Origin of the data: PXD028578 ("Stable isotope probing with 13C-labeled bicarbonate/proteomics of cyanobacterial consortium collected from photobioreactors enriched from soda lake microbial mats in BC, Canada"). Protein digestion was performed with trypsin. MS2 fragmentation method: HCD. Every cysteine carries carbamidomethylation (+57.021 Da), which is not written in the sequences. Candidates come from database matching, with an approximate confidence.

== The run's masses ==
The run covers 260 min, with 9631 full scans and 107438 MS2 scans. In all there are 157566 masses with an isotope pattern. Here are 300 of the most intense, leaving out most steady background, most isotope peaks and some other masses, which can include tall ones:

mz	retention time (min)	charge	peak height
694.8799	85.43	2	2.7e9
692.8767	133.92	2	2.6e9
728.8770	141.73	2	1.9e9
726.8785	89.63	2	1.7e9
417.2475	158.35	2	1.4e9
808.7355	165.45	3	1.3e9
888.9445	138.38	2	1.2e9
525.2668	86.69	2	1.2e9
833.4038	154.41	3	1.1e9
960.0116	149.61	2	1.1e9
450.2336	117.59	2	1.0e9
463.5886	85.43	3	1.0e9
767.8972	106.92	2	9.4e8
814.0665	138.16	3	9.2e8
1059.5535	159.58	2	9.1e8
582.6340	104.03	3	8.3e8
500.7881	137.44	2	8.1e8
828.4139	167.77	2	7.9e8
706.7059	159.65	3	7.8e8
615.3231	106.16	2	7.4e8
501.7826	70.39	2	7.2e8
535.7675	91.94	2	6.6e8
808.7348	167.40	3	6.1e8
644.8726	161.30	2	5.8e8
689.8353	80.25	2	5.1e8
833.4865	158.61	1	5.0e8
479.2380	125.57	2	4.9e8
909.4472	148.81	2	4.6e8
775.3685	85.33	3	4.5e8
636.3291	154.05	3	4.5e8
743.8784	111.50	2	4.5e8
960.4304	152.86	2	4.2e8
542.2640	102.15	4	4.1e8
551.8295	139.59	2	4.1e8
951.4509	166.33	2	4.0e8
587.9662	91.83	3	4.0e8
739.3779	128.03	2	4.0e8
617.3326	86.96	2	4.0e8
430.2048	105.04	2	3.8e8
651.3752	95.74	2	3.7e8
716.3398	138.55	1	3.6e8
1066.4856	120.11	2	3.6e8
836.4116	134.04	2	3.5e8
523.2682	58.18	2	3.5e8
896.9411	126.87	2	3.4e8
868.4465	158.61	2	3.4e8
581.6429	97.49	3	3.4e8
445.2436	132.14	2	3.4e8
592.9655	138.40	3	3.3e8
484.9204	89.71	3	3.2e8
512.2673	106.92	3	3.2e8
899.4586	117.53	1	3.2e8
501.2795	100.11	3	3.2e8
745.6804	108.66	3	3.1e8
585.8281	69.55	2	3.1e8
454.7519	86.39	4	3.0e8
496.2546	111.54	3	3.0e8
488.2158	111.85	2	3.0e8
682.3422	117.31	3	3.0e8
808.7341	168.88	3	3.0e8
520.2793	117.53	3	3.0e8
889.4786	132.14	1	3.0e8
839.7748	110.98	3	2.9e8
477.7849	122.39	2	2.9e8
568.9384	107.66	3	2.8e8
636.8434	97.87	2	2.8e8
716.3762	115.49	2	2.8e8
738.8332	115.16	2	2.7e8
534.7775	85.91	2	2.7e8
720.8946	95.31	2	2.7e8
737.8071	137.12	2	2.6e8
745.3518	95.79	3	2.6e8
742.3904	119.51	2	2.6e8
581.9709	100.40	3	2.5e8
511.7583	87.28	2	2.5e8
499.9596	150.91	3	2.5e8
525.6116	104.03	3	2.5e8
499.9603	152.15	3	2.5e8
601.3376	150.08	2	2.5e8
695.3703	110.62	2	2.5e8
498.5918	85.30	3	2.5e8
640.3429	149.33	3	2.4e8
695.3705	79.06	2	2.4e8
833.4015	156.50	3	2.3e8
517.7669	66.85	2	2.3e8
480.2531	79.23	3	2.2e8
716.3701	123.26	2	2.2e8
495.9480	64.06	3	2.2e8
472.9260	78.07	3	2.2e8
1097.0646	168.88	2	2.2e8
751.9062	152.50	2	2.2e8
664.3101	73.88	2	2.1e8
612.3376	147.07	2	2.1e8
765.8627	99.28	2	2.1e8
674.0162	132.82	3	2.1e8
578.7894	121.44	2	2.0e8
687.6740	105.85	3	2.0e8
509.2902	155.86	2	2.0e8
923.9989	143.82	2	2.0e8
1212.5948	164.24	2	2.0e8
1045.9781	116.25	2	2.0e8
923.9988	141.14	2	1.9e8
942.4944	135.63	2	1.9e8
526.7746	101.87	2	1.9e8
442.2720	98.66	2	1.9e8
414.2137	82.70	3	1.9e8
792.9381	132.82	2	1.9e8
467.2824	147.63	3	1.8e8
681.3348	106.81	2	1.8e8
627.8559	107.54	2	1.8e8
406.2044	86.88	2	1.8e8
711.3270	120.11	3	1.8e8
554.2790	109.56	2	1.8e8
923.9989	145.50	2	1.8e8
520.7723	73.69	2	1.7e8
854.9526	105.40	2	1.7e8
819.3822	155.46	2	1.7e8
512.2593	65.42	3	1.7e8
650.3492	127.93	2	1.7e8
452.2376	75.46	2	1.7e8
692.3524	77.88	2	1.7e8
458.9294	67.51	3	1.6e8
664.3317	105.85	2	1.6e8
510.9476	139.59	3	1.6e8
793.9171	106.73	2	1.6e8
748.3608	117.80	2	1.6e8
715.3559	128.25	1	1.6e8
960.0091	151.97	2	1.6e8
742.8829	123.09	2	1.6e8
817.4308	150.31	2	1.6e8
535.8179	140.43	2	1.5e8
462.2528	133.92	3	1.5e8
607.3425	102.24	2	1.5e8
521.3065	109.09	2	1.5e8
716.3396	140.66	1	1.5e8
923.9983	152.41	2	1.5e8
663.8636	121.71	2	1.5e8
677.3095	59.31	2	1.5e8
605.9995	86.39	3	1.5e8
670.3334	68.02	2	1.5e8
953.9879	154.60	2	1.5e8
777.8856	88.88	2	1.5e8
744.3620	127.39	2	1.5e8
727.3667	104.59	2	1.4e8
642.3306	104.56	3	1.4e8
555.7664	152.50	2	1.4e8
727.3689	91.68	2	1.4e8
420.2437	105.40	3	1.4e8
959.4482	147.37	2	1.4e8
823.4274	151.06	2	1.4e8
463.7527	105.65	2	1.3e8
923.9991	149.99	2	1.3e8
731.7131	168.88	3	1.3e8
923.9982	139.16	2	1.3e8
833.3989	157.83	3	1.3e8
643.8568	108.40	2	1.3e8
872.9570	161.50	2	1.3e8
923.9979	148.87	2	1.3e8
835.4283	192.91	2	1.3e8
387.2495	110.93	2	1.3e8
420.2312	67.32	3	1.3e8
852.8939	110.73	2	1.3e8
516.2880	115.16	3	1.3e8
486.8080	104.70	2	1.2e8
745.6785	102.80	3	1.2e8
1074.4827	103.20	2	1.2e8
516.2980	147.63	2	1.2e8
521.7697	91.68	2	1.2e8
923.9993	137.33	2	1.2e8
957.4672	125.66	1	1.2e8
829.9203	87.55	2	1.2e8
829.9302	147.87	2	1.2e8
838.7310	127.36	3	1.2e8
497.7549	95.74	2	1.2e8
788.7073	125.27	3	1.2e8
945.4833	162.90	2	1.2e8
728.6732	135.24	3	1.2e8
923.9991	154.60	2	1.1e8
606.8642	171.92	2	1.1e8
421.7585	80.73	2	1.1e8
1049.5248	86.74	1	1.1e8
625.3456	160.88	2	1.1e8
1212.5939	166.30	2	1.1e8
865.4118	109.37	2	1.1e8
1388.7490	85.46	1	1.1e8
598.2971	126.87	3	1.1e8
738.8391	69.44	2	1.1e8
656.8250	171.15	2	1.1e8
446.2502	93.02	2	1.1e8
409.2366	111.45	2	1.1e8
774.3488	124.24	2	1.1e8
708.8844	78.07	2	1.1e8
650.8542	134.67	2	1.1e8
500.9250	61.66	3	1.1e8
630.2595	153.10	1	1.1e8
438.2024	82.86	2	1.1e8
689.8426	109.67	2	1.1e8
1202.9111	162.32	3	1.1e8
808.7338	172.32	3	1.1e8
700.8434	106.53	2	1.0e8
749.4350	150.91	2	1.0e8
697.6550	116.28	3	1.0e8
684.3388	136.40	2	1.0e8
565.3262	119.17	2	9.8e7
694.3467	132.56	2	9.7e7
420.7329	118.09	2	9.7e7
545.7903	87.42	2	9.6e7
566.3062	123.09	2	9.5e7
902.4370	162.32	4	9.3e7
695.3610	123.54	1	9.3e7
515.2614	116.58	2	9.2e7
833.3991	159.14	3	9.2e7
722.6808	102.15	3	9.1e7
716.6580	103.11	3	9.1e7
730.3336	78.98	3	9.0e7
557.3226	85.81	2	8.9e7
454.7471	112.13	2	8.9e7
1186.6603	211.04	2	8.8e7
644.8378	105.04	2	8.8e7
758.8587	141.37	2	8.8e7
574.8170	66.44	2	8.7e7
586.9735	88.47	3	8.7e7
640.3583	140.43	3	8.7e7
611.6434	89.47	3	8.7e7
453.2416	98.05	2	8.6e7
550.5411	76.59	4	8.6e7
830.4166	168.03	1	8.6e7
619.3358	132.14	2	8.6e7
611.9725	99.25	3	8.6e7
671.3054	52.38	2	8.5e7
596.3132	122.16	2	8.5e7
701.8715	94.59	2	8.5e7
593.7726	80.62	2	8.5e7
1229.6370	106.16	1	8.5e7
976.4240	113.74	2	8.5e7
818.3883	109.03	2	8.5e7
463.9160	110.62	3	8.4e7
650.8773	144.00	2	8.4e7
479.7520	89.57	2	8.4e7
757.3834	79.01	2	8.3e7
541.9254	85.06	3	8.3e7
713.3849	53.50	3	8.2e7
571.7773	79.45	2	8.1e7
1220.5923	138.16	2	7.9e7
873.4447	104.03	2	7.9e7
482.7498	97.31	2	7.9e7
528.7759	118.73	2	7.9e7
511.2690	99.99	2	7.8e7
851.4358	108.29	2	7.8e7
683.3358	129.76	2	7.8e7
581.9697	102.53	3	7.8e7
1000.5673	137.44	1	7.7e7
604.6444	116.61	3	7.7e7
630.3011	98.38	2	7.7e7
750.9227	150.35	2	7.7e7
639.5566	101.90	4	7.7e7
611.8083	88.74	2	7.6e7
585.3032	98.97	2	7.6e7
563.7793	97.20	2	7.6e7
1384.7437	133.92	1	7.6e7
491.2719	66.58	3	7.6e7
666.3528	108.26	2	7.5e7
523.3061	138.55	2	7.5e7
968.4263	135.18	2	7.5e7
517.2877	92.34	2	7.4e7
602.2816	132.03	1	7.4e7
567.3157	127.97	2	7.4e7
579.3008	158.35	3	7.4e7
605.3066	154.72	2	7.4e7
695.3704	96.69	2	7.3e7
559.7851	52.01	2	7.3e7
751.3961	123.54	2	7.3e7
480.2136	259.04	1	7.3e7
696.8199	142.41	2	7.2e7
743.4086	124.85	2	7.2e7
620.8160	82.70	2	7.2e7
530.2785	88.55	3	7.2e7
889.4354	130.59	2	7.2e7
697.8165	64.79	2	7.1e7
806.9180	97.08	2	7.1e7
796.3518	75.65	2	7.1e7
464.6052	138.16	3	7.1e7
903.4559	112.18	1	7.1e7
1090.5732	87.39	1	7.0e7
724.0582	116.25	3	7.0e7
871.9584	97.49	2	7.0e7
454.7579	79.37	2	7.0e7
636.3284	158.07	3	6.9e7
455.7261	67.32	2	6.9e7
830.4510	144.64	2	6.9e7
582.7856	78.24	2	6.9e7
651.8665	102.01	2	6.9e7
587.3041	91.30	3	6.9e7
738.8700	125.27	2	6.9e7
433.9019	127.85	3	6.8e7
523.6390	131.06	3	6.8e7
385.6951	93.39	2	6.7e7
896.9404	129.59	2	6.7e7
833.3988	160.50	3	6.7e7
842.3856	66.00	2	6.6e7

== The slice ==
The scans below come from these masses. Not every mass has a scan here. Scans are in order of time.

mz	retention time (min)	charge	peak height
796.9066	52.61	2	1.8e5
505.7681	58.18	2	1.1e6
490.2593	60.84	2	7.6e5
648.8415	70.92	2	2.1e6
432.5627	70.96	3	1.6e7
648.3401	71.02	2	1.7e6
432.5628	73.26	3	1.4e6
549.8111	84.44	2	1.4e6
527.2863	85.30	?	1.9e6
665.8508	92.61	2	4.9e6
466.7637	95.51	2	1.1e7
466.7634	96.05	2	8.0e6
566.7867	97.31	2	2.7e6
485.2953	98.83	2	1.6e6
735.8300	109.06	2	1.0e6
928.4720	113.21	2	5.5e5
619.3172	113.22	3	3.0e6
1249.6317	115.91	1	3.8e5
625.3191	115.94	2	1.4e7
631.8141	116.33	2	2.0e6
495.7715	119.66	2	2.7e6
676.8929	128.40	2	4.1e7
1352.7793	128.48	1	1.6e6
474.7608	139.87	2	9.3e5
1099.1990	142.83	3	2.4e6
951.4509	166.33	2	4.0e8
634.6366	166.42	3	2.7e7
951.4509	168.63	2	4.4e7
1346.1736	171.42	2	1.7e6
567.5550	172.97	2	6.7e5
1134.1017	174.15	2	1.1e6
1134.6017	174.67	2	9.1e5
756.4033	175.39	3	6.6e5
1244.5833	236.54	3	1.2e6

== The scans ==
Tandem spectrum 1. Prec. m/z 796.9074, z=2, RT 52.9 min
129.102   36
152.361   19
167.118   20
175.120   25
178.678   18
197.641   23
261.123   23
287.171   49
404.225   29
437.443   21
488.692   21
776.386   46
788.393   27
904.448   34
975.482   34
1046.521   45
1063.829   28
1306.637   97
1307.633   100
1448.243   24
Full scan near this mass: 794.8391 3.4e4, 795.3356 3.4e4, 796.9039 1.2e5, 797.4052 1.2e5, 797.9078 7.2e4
Annotated peaks: nothing assigned
Proposed peptide: not identified

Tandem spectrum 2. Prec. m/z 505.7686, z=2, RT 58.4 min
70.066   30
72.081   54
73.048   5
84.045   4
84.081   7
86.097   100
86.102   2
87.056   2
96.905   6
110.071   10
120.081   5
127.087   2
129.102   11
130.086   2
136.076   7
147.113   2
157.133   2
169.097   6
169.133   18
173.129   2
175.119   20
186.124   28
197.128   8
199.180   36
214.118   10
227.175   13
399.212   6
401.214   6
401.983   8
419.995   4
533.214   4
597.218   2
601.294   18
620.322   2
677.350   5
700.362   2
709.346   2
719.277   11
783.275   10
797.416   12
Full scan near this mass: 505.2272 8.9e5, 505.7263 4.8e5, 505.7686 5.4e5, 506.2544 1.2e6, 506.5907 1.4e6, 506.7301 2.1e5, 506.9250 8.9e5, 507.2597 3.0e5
Annotated peaks:
175.119 y1
401.214 y3
601.294 y5
700.362 y6
797.416 y7
399.212 y7^2+
214.118 b2
87.056 a1
186.124 a2
70.066 imm(P)
72.081 imm(V)
84.045 imm(E-18)
Proposed peptide: NVPVAEPER
Est. probability: 80%

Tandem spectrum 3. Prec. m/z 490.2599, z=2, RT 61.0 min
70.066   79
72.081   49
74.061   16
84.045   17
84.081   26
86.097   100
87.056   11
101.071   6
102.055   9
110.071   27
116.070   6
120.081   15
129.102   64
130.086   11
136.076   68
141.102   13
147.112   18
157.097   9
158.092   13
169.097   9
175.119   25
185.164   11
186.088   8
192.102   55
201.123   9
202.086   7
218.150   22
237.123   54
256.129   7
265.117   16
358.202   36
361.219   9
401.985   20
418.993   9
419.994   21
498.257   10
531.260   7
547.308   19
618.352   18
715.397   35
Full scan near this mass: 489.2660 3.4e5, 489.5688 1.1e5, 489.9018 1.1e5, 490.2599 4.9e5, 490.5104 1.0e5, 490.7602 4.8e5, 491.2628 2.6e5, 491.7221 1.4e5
Annotated peaks:
147.112 y1
218.150 y2
547.308 y5
715.397 y7
358.202 y7^2+
265.117 b2
129.102 y1-18
130.086 y1-17
201.123 y2-17
237.123 a2
141.102 int(PA-28)
169.097 int(PA)
256.129 int(PAS)
498.257 int(PASIE)
70.066 imm(P)
74.061 imm(T)
84.045 imm(E-18)
84.081 imm(K-17)
86.097 imm(L/I)
102.055 imm(E)
136.076 imm(Y)
Proposed peptide: YTPASIEAK
Est. probability: 90%

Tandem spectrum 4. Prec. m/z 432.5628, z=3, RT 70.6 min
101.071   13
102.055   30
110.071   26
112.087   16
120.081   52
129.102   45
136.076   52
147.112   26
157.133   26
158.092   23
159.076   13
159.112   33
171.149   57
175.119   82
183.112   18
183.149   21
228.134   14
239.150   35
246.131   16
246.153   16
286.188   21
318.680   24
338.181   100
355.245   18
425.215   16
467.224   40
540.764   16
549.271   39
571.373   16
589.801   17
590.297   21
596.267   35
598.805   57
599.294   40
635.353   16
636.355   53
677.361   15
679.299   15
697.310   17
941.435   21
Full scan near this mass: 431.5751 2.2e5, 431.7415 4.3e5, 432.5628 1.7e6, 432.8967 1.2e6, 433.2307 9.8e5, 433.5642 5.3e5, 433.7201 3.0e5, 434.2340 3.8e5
Annotated peaks:
175.119 y1
338.181 y2
467.224 y3
596.267 y4
697.310 y5
941.435 y7
549.271 y8^2+
598.805 y9^2+
355.245 b3
158.092 y1-17
679.299 y5-18
540.764 y8-17^2+
589.801 y9-18^2+
590.297 y9-17^2+
171.149 a2
102.055 imm(E)
112.087 imm(R-17)
120.081 imm(F)
136.076 imm(Y)
Proposed peptide: VVRPFTEEYR
Est. probability: 99%

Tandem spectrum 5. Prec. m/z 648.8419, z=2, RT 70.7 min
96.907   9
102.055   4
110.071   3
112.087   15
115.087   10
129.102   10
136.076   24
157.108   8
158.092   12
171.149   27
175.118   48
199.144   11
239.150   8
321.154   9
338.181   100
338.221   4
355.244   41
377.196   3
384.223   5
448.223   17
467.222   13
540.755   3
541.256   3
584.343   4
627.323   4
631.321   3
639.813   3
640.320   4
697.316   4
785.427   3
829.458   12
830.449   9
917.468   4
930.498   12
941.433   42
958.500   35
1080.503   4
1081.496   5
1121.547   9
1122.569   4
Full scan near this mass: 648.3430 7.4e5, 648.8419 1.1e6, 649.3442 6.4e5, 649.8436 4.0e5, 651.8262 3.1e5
Annotated peaks:
175.118 y1
338.181 y2
467.222 y3
697.316 y5
941.433 y7
199.144 b2
355.244 b3
829.458 b7
958.500 b8
1121.547 b9
157.108 y1-18
158.092 y1-17
321.154 y2-17
1080.503 y8-17
540.755 y8-17^2+
338.221 b3-17
171.149 a2
930.498 a8
102.055 imm(E)
112.087 imm(R-17)
136.076 imm(Y)
541.256 y8-17^2+ M+1
Proposed peptide: VVRPFTEEYR with an M+1 precursor
Est. probability: 99%

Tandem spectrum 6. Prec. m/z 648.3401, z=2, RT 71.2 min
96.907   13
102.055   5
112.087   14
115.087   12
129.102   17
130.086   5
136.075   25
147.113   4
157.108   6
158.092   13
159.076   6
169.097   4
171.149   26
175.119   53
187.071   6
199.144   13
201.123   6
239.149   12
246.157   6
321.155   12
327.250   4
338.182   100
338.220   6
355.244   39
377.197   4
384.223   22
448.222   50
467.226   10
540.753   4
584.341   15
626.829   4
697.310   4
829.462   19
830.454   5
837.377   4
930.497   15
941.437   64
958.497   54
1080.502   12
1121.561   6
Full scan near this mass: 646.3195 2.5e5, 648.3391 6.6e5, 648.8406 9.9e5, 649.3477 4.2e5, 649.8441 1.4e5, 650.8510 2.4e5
Same neutral mass as scan 4, in a different charge state. Recurring here: that scan's b3, y1, y2, y3, y5 and y7.
Annotated peaks:
175.119 y1
338.182 y2
467.226 y3
697.310 y5
941.437 y7
199.144 b2
355.244 b3
829.462 b7
958.497 b8
1121.561 b9
157.108 y1-18
158.092 y1-17
321.155 y2-17
1080.502 y8-17
540.753 y8-17^2+
338.220 b3-17
171.149 a2
327.250 a3
930.497 a8
102.055 imm(E)
112.087 imm(R-17)
136.075 imm(Y)
Proposed peptide: VVRPFTEEYR
Est. probability: 99%

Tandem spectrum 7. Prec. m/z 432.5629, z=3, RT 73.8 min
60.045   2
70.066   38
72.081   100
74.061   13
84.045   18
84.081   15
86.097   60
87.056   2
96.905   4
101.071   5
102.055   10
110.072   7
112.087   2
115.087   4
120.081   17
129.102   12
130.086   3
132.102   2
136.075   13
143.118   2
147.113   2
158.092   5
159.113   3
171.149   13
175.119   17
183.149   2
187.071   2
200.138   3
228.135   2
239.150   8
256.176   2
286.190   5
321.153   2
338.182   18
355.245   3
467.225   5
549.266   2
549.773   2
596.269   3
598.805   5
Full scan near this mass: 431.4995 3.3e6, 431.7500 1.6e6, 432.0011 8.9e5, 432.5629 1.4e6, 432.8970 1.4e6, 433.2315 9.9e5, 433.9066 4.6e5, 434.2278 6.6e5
Same precursor as scan 4, but 3 min later. Shared peaks include that scan's b3, y1, y2, y3, y4, y8^2+ and y9^2+.
Annotated peaks:
175.119 y1
338.182 y2
467.225 y3
596.269 y4
549.266 y8^2+
598.805 y9^2+
355.245 b3
158.092 y1-17
321.153 y2-17
171.149 a2
256.176 int(VR)
70.066 imm(P)
72.081 imm(V)
74.061 imm(T)
84.045 imm(E-18)
102.055 imm(E)
112.087 imm(R-17)
120.081 imm(F)
136.075 imm(Y)
549.773 y8^2+ M+1
Proposed peptide: VVRPFTEEYR
Est. probability: 99%

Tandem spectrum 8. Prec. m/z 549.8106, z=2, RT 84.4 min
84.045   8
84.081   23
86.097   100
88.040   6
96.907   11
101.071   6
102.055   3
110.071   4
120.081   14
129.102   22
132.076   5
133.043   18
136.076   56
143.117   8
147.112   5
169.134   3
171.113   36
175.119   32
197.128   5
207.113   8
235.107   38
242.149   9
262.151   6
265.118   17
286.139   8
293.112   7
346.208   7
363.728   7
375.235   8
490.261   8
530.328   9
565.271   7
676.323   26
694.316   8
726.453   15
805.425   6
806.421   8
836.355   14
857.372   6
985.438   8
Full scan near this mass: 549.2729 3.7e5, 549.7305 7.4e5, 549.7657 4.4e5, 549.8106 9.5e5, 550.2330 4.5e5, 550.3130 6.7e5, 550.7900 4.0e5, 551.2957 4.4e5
Annotated peaks:
147.112 y1
346.208 y3
530.328 y5
726.453 y7
363.728 y7^2+
171.113 b2
286.139 b3
129.102 y1-18
143.117 a2
84.045 imm(Q-17)
84.081 imm(K-17)
86.097 imm(L/I)
88.040 imm(D)
101.071 imm(Q)
Proposed peptide: LGDSPVAIQAK
Est. probability: 99%
Apparently also in the isolation window: DFCGEDLSR (2+, m/z 549.73): y1 175.119, y2 262.151, y3 375.235, y4 490.261, y6 676.323, y7 836.355

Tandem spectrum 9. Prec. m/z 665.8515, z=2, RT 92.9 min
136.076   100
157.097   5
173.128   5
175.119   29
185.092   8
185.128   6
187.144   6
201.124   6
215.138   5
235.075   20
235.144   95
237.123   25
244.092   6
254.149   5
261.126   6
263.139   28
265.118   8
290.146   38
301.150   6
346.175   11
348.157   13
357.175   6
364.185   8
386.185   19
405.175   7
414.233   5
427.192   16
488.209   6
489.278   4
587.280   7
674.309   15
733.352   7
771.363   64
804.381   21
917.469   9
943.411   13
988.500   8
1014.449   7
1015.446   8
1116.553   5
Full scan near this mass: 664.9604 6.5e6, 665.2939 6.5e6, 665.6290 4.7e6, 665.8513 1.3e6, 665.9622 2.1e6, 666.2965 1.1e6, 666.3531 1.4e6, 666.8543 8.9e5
Annotated peaks:
175.119 y1
489.278 y4
733.352 y6
804.381 y7
917.469 y8
988.500 y9
1116.553 y11
215.138 b2
414.233 b5
587.280 y5-17
254.149 b3-18
187.144 a2
Proposed peptide: LTGAAIAEDVQSR
Est. probability: 99%

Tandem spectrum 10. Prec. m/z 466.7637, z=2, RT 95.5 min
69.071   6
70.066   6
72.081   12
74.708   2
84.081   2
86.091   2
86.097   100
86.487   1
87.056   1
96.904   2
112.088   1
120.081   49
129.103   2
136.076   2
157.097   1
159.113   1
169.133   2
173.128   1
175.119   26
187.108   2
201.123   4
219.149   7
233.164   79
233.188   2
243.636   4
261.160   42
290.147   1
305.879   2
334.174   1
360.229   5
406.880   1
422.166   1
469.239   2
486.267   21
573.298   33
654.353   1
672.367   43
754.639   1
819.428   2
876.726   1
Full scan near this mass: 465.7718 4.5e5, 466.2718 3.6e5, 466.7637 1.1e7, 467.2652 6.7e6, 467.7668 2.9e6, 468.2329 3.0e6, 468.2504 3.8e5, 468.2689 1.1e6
Annotated peaks:
175.119 y1
290.147 y2
486.267 y4
243.636 y4^2+
573.298 y5
672.367 y6
819.428 y7
261.160 b2
360.229 b3
469.239 y4-17
654.353 y6-18
233.164 a2
159.113 int(VS-28)
187.108 int(VS)
334.174 int(FVS)
70.066 imm(P)
72.081 imm(V)
86.097 imm(L/I)
112.088 imm(R-17)
120.081 imm(F)
Proposed peptide: IFVSPVDR
Est. probability: 99%

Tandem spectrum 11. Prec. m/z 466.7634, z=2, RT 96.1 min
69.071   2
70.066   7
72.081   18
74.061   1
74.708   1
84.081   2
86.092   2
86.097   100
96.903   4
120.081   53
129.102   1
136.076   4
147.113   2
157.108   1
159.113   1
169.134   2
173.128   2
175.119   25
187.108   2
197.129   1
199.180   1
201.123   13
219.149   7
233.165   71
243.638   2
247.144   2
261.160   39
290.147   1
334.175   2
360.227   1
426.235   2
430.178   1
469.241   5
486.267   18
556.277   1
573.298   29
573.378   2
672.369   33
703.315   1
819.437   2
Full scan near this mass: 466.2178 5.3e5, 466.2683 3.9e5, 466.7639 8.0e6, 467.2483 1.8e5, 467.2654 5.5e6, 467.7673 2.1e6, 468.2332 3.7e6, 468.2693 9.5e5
Same precursor as scan 10. The peaks in common include scan 10's b3, y1, y2, y4, y4^2+, y5, y6 and y7.
Annotated peaks:
175.119 y1
290.147 y2
486.267 y4
243.638 y4^2+
573.298 y5
672.369 y6
819.437 y7
261.160 b2
360.227 b3
157.108 y1-18
469.241 y4-17
556.277 y5-17
233.165 a2
159.113 int(VS-28)
169.134 int(PV-28)
187.108 int(VS)
197.129 int(PV)
219.149 int(FV-28)
247.144 int(FV)
334.175 int(FVS)
70.066 imm(P)
72.081 imm(V)
86.097 imm(L/I)
120.081 imm(F)
Proposed peptide: IFVSPVDR
Est. probability: 99%

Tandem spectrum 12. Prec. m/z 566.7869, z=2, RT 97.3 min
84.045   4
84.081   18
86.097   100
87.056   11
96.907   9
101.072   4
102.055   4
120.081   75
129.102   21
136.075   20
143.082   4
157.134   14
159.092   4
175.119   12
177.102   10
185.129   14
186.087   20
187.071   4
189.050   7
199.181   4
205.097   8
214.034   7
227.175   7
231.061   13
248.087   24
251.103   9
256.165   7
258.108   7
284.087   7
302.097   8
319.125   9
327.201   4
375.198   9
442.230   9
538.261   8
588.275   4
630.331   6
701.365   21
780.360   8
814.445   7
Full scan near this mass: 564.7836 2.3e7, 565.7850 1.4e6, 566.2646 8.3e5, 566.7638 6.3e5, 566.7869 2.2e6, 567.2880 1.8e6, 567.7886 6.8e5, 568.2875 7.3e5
Annotated peaks:
248.087 y2
319.125 y3
630.331 b6
701.365 b7
814.445 b8
231.061 y2-17
302.097 y3-17
256.165 int(AAI)
258.108 int(DAA)
327.201 int(AAIA)
84.081 imm(K-17)
86.097 imm(L/I)
87.056 imm(N)
Proposed peptide: MKDAAIAIAND
Est. probability: 80%

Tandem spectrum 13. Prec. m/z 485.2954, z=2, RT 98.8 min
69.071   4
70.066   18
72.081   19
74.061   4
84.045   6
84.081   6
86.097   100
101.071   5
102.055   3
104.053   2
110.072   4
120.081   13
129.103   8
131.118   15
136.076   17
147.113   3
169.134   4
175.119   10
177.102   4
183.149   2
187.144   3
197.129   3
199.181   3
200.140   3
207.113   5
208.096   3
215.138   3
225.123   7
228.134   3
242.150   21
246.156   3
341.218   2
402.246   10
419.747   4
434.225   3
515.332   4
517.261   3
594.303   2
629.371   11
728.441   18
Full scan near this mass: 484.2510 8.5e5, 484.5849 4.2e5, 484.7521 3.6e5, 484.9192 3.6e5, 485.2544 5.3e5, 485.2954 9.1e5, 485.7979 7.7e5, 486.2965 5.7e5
Annotated peaks:
175.119 y1
246.156 y2
402.246 y4
515.332 y5
629.371 y6
728.441 y7
242.150 b2
341.218 b3
225.123 b2-17
200.140 int(QV-28)
228.134 int(QV)
72.081 imm(V)
84.045 imm(Q-17)
86.097 imm(L/I)
101.071 imm(Q)
Proposed peptide: IQVNLGVAR
Est. probability: 99%

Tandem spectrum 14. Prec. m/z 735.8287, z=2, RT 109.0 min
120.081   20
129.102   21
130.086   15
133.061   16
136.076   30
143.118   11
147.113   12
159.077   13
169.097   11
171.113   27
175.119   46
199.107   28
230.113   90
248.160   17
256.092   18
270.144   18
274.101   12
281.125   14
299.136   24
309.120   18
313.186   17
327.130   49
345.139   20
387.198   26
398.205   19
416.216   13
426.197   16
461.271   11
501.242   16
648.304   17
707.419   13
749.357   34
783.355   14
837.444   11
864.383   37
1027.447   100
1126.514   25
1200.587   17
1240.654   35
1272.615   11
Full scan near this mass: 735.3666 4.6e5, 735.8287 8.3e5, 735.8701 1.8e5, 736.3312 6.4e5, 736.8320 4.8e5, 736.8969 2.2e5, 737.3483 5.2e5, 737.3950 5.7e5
Annotated peaks:
175.119 y1
387.198 y3
501.242 y4
648.304 y5
749.357 y6
864.383 y7
1027.447 y8
1126.514 y9
274.101 b3
345.139 b4
256.092 b3-18
327.130 b4-18
426.197 b5-18
159.077 a2
143.118 int(AV-28)
171.113 int(AV)
120.081 imm(F)
136.076 imm(Y)
Proposed peptide: EGSAVYDTFNPDR
Est. probability: 99%

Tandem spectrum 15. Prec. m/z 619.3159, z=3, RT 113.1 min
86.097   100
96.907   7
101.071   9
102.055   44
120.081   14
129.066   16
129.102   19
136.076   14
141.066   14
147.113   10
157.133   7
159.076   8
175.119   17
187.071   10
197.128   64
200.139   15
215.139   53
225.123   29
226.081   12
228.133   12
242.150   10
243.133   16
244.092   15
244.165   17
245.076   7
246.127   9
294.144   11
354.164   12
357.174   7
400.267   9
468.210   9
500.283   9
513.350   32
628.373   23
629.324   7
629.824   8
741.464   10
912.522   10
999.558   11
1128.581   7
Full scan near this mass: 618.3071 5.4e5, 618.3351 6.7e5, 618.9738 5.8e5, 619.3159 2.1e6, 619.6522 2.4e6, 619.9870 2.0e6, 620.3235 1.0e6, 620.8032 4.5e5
Annotated peaks:
147.113 y1
244.165 y2
400.267 y3
513.350 y4
628.373 y5
741.464 y6
912.522 y8
999.558 y9
500.283 y9^2+
1128.581 y10
629.324 y11^2+
243.133 b2
129.102 y1-18
225.123 b2-18
354.164 b3-18
468.210 b4-18
102.055 a1
215.139 a2
200.139 int(NL-28)
226.081 int(EN-18)
228.133 int(NL)
244.092 int(EN)
357.174 int(LEN)
86.097 imm(L/I)
629.824 y11^2+ M+1
Proposed peptide: ELENLEESGNLDLRPK
Est. probability: 99%

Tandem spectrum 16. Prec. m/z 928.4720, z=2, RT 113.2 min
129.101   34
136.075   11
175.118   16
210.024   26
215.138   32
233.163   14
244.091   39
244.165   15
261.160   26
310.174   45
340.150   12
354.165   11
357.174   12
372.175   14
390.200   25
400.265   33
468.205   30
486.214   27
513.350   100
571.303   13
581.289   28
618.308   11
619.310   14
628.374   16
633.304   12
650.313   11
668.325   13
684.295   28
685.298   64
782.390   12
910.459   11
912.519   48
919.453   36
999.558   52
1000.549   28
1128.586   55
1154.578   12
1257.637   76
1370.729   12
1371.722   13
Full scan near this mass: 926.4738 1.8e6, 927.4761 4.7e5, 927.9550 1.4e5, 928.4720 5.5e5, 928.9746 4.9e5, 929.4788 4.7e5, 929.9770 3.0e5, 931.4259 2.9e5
Same neutral mass as scan 15, in a different charge state and at about the same time. Recurring here: scan 15's y2, y3, y4, y5, y8, y9 and y10.
Annotated peaks:
244.165 y2
400.265 y3
513.350 y4
628.374 y5
912.519 y8
999.558 y9
1128.586 y10
1257.637 y11
1370.729 y12
372.175 b3
486.214 b4
129.101 y1-18
354.165 b3-18
468.205 b4-18
581.289 b5-18
215.138 a2
919.453 p-18^2+
244.091 int(EN)
357.174 int(LEN)
1371.722 y12 M+1
Proposed peptide: ELENLEESGNLDLRPK
Est. probability: 99%

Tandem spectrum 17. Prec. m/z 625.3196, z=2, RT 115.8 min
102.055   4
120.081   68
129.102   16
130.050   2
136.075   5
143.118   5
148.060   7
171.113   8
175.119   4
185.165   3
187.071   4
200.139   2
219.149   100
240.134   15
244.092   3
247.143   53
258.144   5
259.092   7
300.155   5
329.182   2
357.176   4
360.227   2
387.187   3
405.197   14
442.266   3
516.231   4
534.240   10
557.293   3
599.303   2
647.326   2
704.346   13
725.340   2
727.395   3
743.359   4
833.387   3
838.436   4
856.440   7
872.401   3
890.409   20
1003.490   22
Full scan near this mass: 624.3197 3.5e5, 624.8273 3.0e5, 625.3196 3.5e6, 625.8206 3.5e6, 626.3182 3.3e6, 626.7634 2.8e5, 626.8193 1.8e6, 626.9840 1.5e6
Annotated peaks:
148.060 y1
405.197 y3
534.240 y4
647.326 y5
704.346 y6
833.387 y7
890.409 y8
1003.490 y9
247.143 b2
360.227 b3
130.050 y1-18
259.092 y2-18
387.187 y3-18
516.231 y4-18
872.401 y8-18
219.149 a2
143.118 int(LG-28)
171.113 int(LG)
187.071 int(GE)
240.134 int(EK-18)
244.092 int(GEG)
258.144 int(EK)
300.155 int(LGE)
357.176 int(LGEG)
102.055 imm(E)
120.081 imm(F)
Proposed peptide: FVLGEGIEKEE
Est. probability: 99%

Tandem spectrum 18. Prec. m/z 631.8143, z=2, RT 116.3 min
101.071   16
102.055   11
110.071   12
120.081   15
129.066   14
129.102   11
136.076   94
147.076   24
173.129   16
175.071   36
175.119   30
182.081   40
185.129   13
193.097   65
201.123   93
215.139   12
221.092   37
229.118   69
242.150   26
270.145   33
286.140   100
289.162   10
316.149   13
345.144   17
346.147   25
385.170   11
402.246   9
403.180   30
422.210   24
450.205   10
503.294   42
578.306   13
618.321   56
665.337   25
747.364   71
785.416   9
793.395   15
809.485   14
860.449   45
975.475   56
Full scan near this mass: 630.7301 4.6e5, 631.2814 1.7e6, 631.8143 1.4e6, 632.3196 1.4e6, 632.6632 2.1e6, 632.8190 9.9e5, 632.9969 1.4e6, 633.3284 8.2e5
Annotated peaks:
175.119 y1
289.162 y2
402.246 y3
503.294 y4
618.321 y5
747.364 y6
860.449 y7
975.475 y8
175.071 b2
403.180 b4
422.210 y7-17^2+
270.145 b3-18
385.170 b4-18
147.076 a2
316.149 int(SLD)
102.055 imm(E)
Proposed peptide: SSLDLEDTLNR
Est. probability: 99%

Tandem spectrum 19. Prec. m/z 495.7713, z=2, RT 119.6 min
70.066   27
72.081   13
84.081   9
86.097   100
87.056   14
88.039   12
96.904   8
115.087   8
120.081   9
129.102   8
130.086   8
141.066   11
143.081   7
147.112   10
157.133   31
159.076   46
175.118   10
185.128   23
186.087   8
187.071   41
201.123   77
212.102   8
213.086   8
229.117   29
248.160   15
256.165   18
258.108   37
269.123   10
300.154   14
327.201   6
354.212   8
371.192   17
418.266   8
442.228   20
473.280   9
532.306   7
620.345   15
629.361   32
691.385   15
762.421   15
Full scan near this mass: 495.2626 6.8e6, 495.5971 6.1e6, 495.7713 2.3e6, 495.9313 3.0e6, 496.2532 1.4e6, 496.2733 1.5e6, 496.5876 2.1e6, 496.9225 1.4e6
Annotated peaks:
175.118 y1
473.280 y4
620.345 y5
691.385 y6
762.421 y7
229.117 b2
300.154 b3
371.192 b4
88.039 a1
201.123 a2
115.087 int(AA-28)
143.081 int(AA)
157.133 int(LA-28)
185.128 int(LA)
256.165 int(LAA)
72.081 imm(V)
86.097 imm(L/I)
120.081 imm(F)
Proposed peptide: DLAAFQVAR
Est. probability: 99%

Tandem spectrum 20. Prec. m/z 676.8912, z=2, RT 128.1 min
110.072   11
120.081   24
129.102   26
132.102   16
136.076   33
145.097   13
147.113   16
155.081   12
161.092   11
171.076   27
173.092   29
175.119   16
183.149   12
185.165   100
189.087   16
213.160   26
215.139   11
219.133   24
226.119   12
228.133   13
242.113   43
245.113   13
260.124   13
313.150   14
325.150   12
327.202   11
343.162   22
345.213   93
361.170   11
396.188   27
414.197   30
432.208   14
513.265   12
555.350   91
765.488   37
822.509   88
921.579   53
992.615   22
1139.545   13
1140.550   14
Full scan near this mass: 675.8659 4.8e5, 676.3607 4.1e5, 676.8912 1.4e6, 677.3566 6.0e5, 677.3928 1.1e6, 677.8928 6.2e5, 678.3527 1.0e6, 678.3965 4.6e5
Annotated peaks:
147.113 y1
345.213 y3
555.350 y5
765.488 y7
822.509 y8
921.579 y9
992.615 y10
189.087 b2
260.124 b3
361.170 b4
432.208 b5
129.102 y1-18
327.202 y3-18
171.076 b2-18
242.113 b3-18
343.162 b4-18
414.197 b5-18
513.265 b6-18
161.092 a2
145.097 int(AT-28)
155.081 int(GP)
173.092 int(AT)
228.133 int(AVG)
Proposed peptide: TSATAVGPIPLPTK
Est. probability: 99%

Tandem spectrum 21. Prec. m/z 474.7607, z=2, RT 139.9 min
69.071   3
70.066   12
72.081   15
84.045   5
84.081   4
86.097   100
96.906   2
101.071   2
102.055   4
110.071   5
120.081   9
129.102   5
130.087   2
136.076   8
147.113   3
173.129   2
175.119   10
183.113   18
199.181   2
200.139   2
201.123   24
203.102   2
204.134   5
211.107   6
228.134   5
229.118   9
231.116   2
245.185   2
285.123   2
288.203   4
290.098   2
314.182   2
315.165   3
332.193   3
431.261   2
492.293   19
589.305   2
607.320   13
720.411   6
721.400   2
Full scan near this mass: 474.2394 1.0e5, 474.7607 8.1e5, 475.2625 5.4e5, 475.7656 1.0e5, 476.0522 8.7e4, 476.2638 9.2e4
Annotated peaks:
175.119 y1
288.203 y2
492.293 y4
607.320 y5
229.118 b2
589.305 y5-18
211.107 b2-18
102.055 a1
201.123 a2
72.081 imm(V)
84.045 imm(E-18)
86.097 imm(L/I)
120.081 imm(F)
Proposed peptide: EVLDGFLR
Est. probability: 99%

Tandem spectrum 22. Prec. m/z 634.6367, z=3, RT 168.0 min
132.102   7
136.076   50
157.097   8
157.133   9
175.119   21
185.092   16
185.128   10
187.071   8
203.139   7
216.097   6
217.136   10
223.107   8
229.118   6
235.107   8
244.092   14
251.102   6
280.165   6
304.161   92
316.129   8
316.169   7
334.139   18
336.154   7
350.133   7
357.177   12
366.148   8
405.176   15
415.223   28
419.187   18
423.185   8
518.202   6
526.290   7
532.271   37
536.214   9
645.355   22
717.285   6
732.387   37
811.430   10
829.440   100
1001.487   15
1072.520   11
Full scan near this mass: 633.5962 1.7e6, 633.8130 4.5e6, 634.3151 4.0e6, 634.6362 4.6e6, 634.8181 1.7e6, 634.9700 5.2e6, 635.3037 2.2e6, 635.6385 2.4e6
Annotated peaks:
175.119 y1
304.161 y2
419.187 y3
532.271 y4
645.355 y5
732.387 y6
829.440 y7
415.223 y7^2+
1001.487 y9
1072.520 y10
251.102 b2
717.285 b6
811.430 y7-18
334.139 b3-18
223.107 a2
157.097 int(PS-28)
157.133 int(LA-28)
185.092 int(PS)
185.128 int(LA)
229.118 int(LD)
235.107 int(YA)
244.092 int(AGD)
316.169 int(AML)
336.154 int(TYA)
357.177 int(LAGD)
366.148 int(YAM)
423.185 int(STYA)
526.290 int(PSILD)
136.076 imm(Y)
Proposed peptide: YSTYAMLAGDPSILDER
Est. probability: 95%

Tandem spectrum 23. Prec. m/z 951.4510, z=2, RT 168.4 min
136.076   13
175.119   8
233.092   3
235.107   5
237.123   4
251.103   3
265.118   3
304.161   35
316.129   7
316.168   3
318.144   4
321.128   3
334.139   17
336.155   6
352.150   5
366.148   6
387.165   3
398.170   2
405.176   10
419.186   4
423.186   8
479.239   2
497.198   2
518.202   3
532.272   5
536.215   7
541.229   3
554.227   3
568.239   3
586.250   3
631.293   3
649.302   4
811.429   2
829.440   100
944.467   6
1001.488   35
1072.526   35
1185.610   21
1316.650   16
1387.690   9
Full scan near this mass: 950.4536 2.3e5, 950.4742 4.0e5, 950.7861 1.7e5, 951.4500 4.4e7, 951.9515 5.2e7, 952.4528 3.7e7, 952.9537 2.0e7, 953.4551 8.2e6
The same neutral mass as scan 22, in a different charge state and at about the same time. Recurring here: that scan's b2, y1, y2, y3, y4, y7, y9 and y10.
Annotated peaks:
175.119 y1
304.161 y2
419.186 y3
532.272 y4
829.440 y7
944.467 y8
1001.488 y9
1072.526 y10
1185.610 y11
1316.650 y12
1387.690 y13
251.103 b2
352.150 b3
586.250 b5
811.429 y7-18
233.092 b2-18
334.139 b3-18
497.198 b4-18
568.239 b5-18
235.107 int(YA)
237.123 int(TY-28)
265.118 int(TY)
316.168 int(AML)
318.144 int(TYA-18)
336.155 int(TYA)
366.148 int(YAM)
423.186 int(STYA)
136.076 imm(Y)
Proposed peptide: YSTYAMLAGDPSILDER
Est. probability: 99%

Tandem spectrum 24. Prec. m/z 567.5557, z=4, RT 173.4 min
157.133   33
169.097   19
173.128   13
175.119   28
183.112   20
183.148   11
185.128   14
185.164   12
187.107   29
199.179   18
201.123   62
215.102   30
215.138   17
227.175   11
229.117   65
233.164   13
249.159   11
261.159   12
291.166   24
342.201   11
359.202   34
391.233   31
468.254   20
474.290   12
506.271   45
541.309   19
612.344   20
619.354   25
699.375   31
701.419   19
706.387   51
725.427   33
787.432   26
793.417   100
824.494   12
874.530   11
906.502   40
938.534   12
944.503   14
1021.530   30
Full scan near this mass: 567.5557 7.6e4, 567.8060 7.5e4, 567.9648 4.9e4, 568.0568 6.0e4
Annotated peaks:
474.290 y4
701.419 y7
944.503 y10
185.128 b2
342.201 y7-18^2+
793.417 b8-17
906.502 b9-17
157.133 a2
Proposed peptide: ALEAPLSQIVDNAGGEGAVVVEK with an M+1 precursor
Est. probability: 60%

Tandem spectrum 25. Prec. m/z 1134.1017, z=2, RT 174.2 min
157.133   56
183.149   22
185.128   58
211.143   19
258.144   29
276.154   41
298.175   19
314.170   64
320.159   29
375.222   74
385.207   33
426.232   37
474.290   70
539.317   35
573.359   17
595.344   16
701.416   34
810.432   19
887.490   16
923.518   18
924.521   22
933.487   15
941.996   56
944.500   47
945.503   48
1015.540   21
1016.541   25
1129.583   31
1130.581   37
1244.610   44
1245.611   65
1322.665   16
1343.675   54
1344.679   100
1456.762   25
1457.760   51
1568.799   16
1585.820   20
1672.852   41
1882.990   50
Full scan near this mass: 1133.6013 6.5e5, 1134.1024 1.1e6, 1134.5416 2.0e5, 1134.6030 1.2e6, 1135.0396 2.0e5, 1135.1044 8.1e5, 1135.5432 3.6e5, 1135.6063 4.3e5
Annotated peaks:
276.154 y2
375.222 y3
474.290 y4
573.359 y5
701.416 y7
944.500 y10
1015.540 y11
1129.583 y12
1244.610 y13
1343.675 y14
1456.762 y15
185.128 b2
314.170 b3
385.207 b4
595.344 b6
810.432 b8
923.518 b9
258.144 y2-18
157.133 a2
183.149 int(PL-28)
211.143 int(PL)
298.175 int(PLS)
426.232 int(PLSQ)
539.317 int(PLSQI)
924.521 b9 M+1
945.503 y10 M+1
1016.541 y11 M+1
1130.581 y12 M+1
1245.611 y13 M+1
1344.679 y14 M+1
1457.760 y15 M+1
Proposed peptide: ALEAPLSQIVDNAGGEGAVVVEK with an M+1 precursor
Est. probability: 85%
Alternatives: ALEAPLSQIVDN(+0.98)AGGEGAVVVEK (prob. 15%)

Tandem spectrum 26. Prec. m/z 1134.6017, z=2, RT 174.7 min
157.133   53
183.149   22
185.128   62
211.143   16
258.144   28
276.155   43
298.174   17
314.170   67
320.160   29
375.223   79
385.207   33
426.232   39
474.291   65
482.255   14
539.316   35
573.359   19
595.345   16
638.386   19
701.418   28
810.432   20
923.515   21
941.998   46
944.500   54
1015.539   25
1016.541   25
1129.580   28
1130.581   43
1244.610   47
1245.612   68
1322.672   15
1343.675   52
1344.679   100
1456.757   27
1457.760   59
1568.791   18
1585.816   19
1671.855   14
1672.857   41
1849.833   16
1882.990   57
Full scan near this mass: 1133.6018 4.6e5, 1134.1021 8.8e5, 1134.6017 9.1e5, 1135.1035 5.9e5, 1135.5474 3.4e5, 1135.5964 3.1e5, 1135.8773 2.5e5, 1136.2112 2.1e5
Annotated peaks:
276.155 y2
375.223 y3
474.291 y4
573.359 y5
701.418 y7
944.500 y10
1015.539 y11
1129.580 y12
1244.610 y13
1343.675 y14
1456.757 y15
1671.855 y17
185.128 b2
314.170 b3
385.207 b4
482.255 b5
595.345 b6
810.432 b8
923.515 b9
258.144 y2-18
157.133 a2
183.149 int(PL-28)
211.143 int(PL)
298.174 int(PLS)
426.232 int(PLSQ)
539.316 int(PLSQI)
638.386 int(PLSQIV)
1016.541 y11 M+1
1130.581 y12 M+1
1245.612 y13 M+1
1344.679 y14 M+1
1457.760 y15 M+1
1672.857 y17 M+1
Proposed peptide: ALEAPLSQIVDNAGGEGAVVVEK with an M+2 precursor
Est. probability: 98%

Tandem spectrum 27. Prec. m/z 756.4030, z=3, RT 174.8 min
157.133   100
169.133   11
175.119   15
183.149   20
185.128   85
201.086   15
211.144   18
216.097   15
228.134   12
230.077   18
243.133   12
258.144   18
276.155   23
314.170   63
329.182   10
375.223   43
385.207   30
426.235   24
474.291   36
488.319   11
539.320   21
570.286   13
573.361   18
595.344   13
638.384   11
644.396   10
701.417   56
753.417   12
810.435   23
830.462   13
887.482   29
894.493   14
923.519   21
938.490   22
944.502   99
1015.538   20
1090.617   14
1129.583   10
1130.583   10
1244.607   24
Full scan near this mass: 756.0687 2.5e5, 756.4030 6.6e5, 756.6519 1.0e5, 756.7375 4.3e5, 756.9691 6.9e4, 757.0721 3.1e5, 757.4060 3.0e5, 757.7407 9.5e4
Annotated peaks:
276.155 y2
375.223 y3
474.291 y4
573.361 y5
644.396 y6
701.417 y7
830.462 y8
887.482 y9
944.502 y10
1015.538 y11
1129.583 y12
1244.607 y13
185.128 b2
314.170 b3
385.207 b4
595.344 b6
810.435 b8
923.519 b9
258.144 y2-18
157.133 a2
183.149 int(PL-28)
201.086 int(EA)
211.144 int(PL)
216.097 int(SQ)
228.134 int(GAV)
230.077 int(DN)
243.133 int(LE)
329.182 int(LSQ)
426.235 int(PLSQ)
539.320 int(PLSQI)
638.384 int(PLSQIV)
1130.583 y12 M+1
Proposed peptide: ALEAPLSQIVDNAGGEGAVVVEK with an M+1 precursor
Est. probability: 99%

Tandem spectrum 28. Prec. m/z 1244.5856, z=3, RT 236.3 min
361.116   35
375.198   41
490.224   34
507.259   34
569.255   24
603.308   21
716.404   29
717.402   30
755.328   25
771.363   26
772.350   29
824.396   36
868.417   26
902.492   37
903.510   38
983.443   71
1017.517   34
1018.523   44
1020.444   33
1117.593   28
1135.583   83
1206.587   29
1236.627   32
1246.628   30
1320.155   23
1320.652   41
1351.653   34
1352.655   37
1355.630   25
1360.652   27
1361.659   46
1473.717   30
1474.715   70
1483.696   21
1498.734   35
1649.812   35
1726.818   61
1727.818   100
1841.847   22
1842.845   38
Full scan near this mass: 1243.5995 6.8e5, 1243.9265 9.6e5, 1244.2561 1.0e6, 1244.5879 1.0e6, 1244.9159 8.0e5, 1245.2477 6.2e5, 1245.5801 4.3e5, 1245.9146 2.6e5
Annotated peaks:
375.198 y3
490.224 y4
603.308 y5
902.492 y8
1017.517 y9
1360.652 y12
361.116 b3
771.363 b14-17^2+
983.443 b17-18^2+
1018.523 y9 M+1
1361.659 y12 M+1
Proposed peptide: DNMATSMVEVVQRPFN(+0.98)YCIIDEVDSVLIDEAR with an M+2 precursor
Est. probability: 70%
Alternatives: DNMATSMVEVVQ(+0.98)RPFNYCIIDEVDSVLIDEAR with an M+2 precursor (prob. 15%)

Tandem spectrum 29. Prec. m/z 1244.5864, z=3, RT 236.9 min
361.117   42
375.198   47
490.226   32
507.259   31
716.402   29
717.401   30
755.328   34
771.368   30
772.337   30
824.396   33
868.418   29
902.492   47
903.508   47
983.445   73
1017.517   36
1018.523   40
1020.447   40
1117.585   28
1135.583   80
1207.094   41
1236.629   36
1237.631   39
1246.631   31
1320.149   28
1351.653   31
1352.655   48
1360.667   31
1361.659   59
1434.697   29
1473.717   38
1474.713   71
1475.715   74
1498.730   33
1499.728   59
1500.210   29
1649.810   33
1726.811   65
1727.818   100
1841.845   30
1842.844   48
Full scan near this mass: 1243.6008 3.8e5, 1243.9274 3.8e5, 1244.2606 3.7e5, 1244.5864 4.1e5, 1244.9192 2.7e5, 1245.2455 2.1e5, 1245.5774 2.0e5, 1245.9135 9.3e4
Annotated peaks:
375.198 y3
490.226 y4
716.402 y6
902.492 y8
1017.517 y9
1360.667 y12
1473.717 y13
1649.810 y28^2+
361.117 b3
771.368 b14-17^2+
983.445 b17-18^2+
717.401 y6 M+1
1018.523 y9 M+1
1361.659 y12 M+1
1474.713 y13 M+1
1475.715 y13 M+2
Proposed peptide: DNMATSMVEVVQRPFN(+0.98)YCIIDEVDSVLIDEAR with an M+2 precursor
Est. probability: 70%
Alternatives: DNMATSMVEVVQ(+0.98)RPFNYCIIDEVDSVLIDEAR with an M+2 precursor (prob. 15%)

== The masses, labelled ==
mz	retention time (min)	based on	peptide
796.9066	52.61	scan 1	unlabelled
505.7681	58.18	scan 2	NVPVAEPER (uncertain)
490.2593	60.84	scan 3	YTPASIEAK
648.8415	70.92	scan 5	VVRPFTEEYR with an M+1 precursor
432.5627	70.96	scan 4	VVRPFTEEYR
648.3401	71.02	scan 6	VVRPFTEEYR
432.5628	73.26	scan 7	VVRPFTEEYR
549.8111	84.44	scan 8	LGDSPVAIQAK
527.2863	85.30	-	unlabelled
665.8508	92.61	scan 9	LTGAAIAEDVQSR
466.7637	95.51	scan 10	IFVSPVDR
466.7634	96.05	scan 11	IFVSPVDR
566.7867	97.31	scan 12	MKDAAIAIAND (uncertain)
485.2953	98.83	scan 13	IQVNLGVAR
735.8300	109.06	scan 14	EGSAVYDTFNPDR
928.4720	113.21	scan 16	ELENLEESGNLDLRPK
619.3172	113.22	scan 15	ELENLEESGNLDLRPK
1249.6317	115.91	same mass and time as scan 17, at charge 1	FVLGEGIEKEE
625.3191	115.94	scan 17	FVLGEGIEKEE
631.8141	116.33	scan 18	SSLDLEDTLNR
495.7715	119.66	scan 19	DLAAFQVAR
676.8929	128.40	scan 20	TSATAVGPIPLPTK
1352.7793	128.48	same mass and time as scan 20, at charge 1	TSATAVGPIPLPTK
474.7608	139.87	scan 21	EVLDGFLR
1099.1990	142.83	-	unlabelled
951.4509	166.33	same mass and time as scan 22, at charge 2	YSTYAMLAGDPSILDER
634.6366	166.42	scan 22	YSTYAMLAGDPSILDER
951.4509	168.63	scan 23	YSTYAMLAGDPSILDER
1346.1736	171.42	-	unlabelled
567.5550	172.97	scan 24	ALEAPLSQIVDNAGGEGAVVVEK with an M+1 precursor (uncertain)
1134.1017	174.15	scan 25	ALEAPLSQIVDNAGGEGAVVVEK with an M+1 precursor
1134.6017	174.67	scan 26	ALEAPLSQIVDNAGGEGAVVVEK with an M+2 precursor
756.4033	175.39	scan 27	ALEAPLSQIVDNAGGEGAVVVEK with an M+1 precursor
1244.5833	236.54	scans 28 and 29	DNMATSMVEVVQRPFN(+0.98)YCIIDEVDSVLIDEAR with an M+2 precursor (uncertain)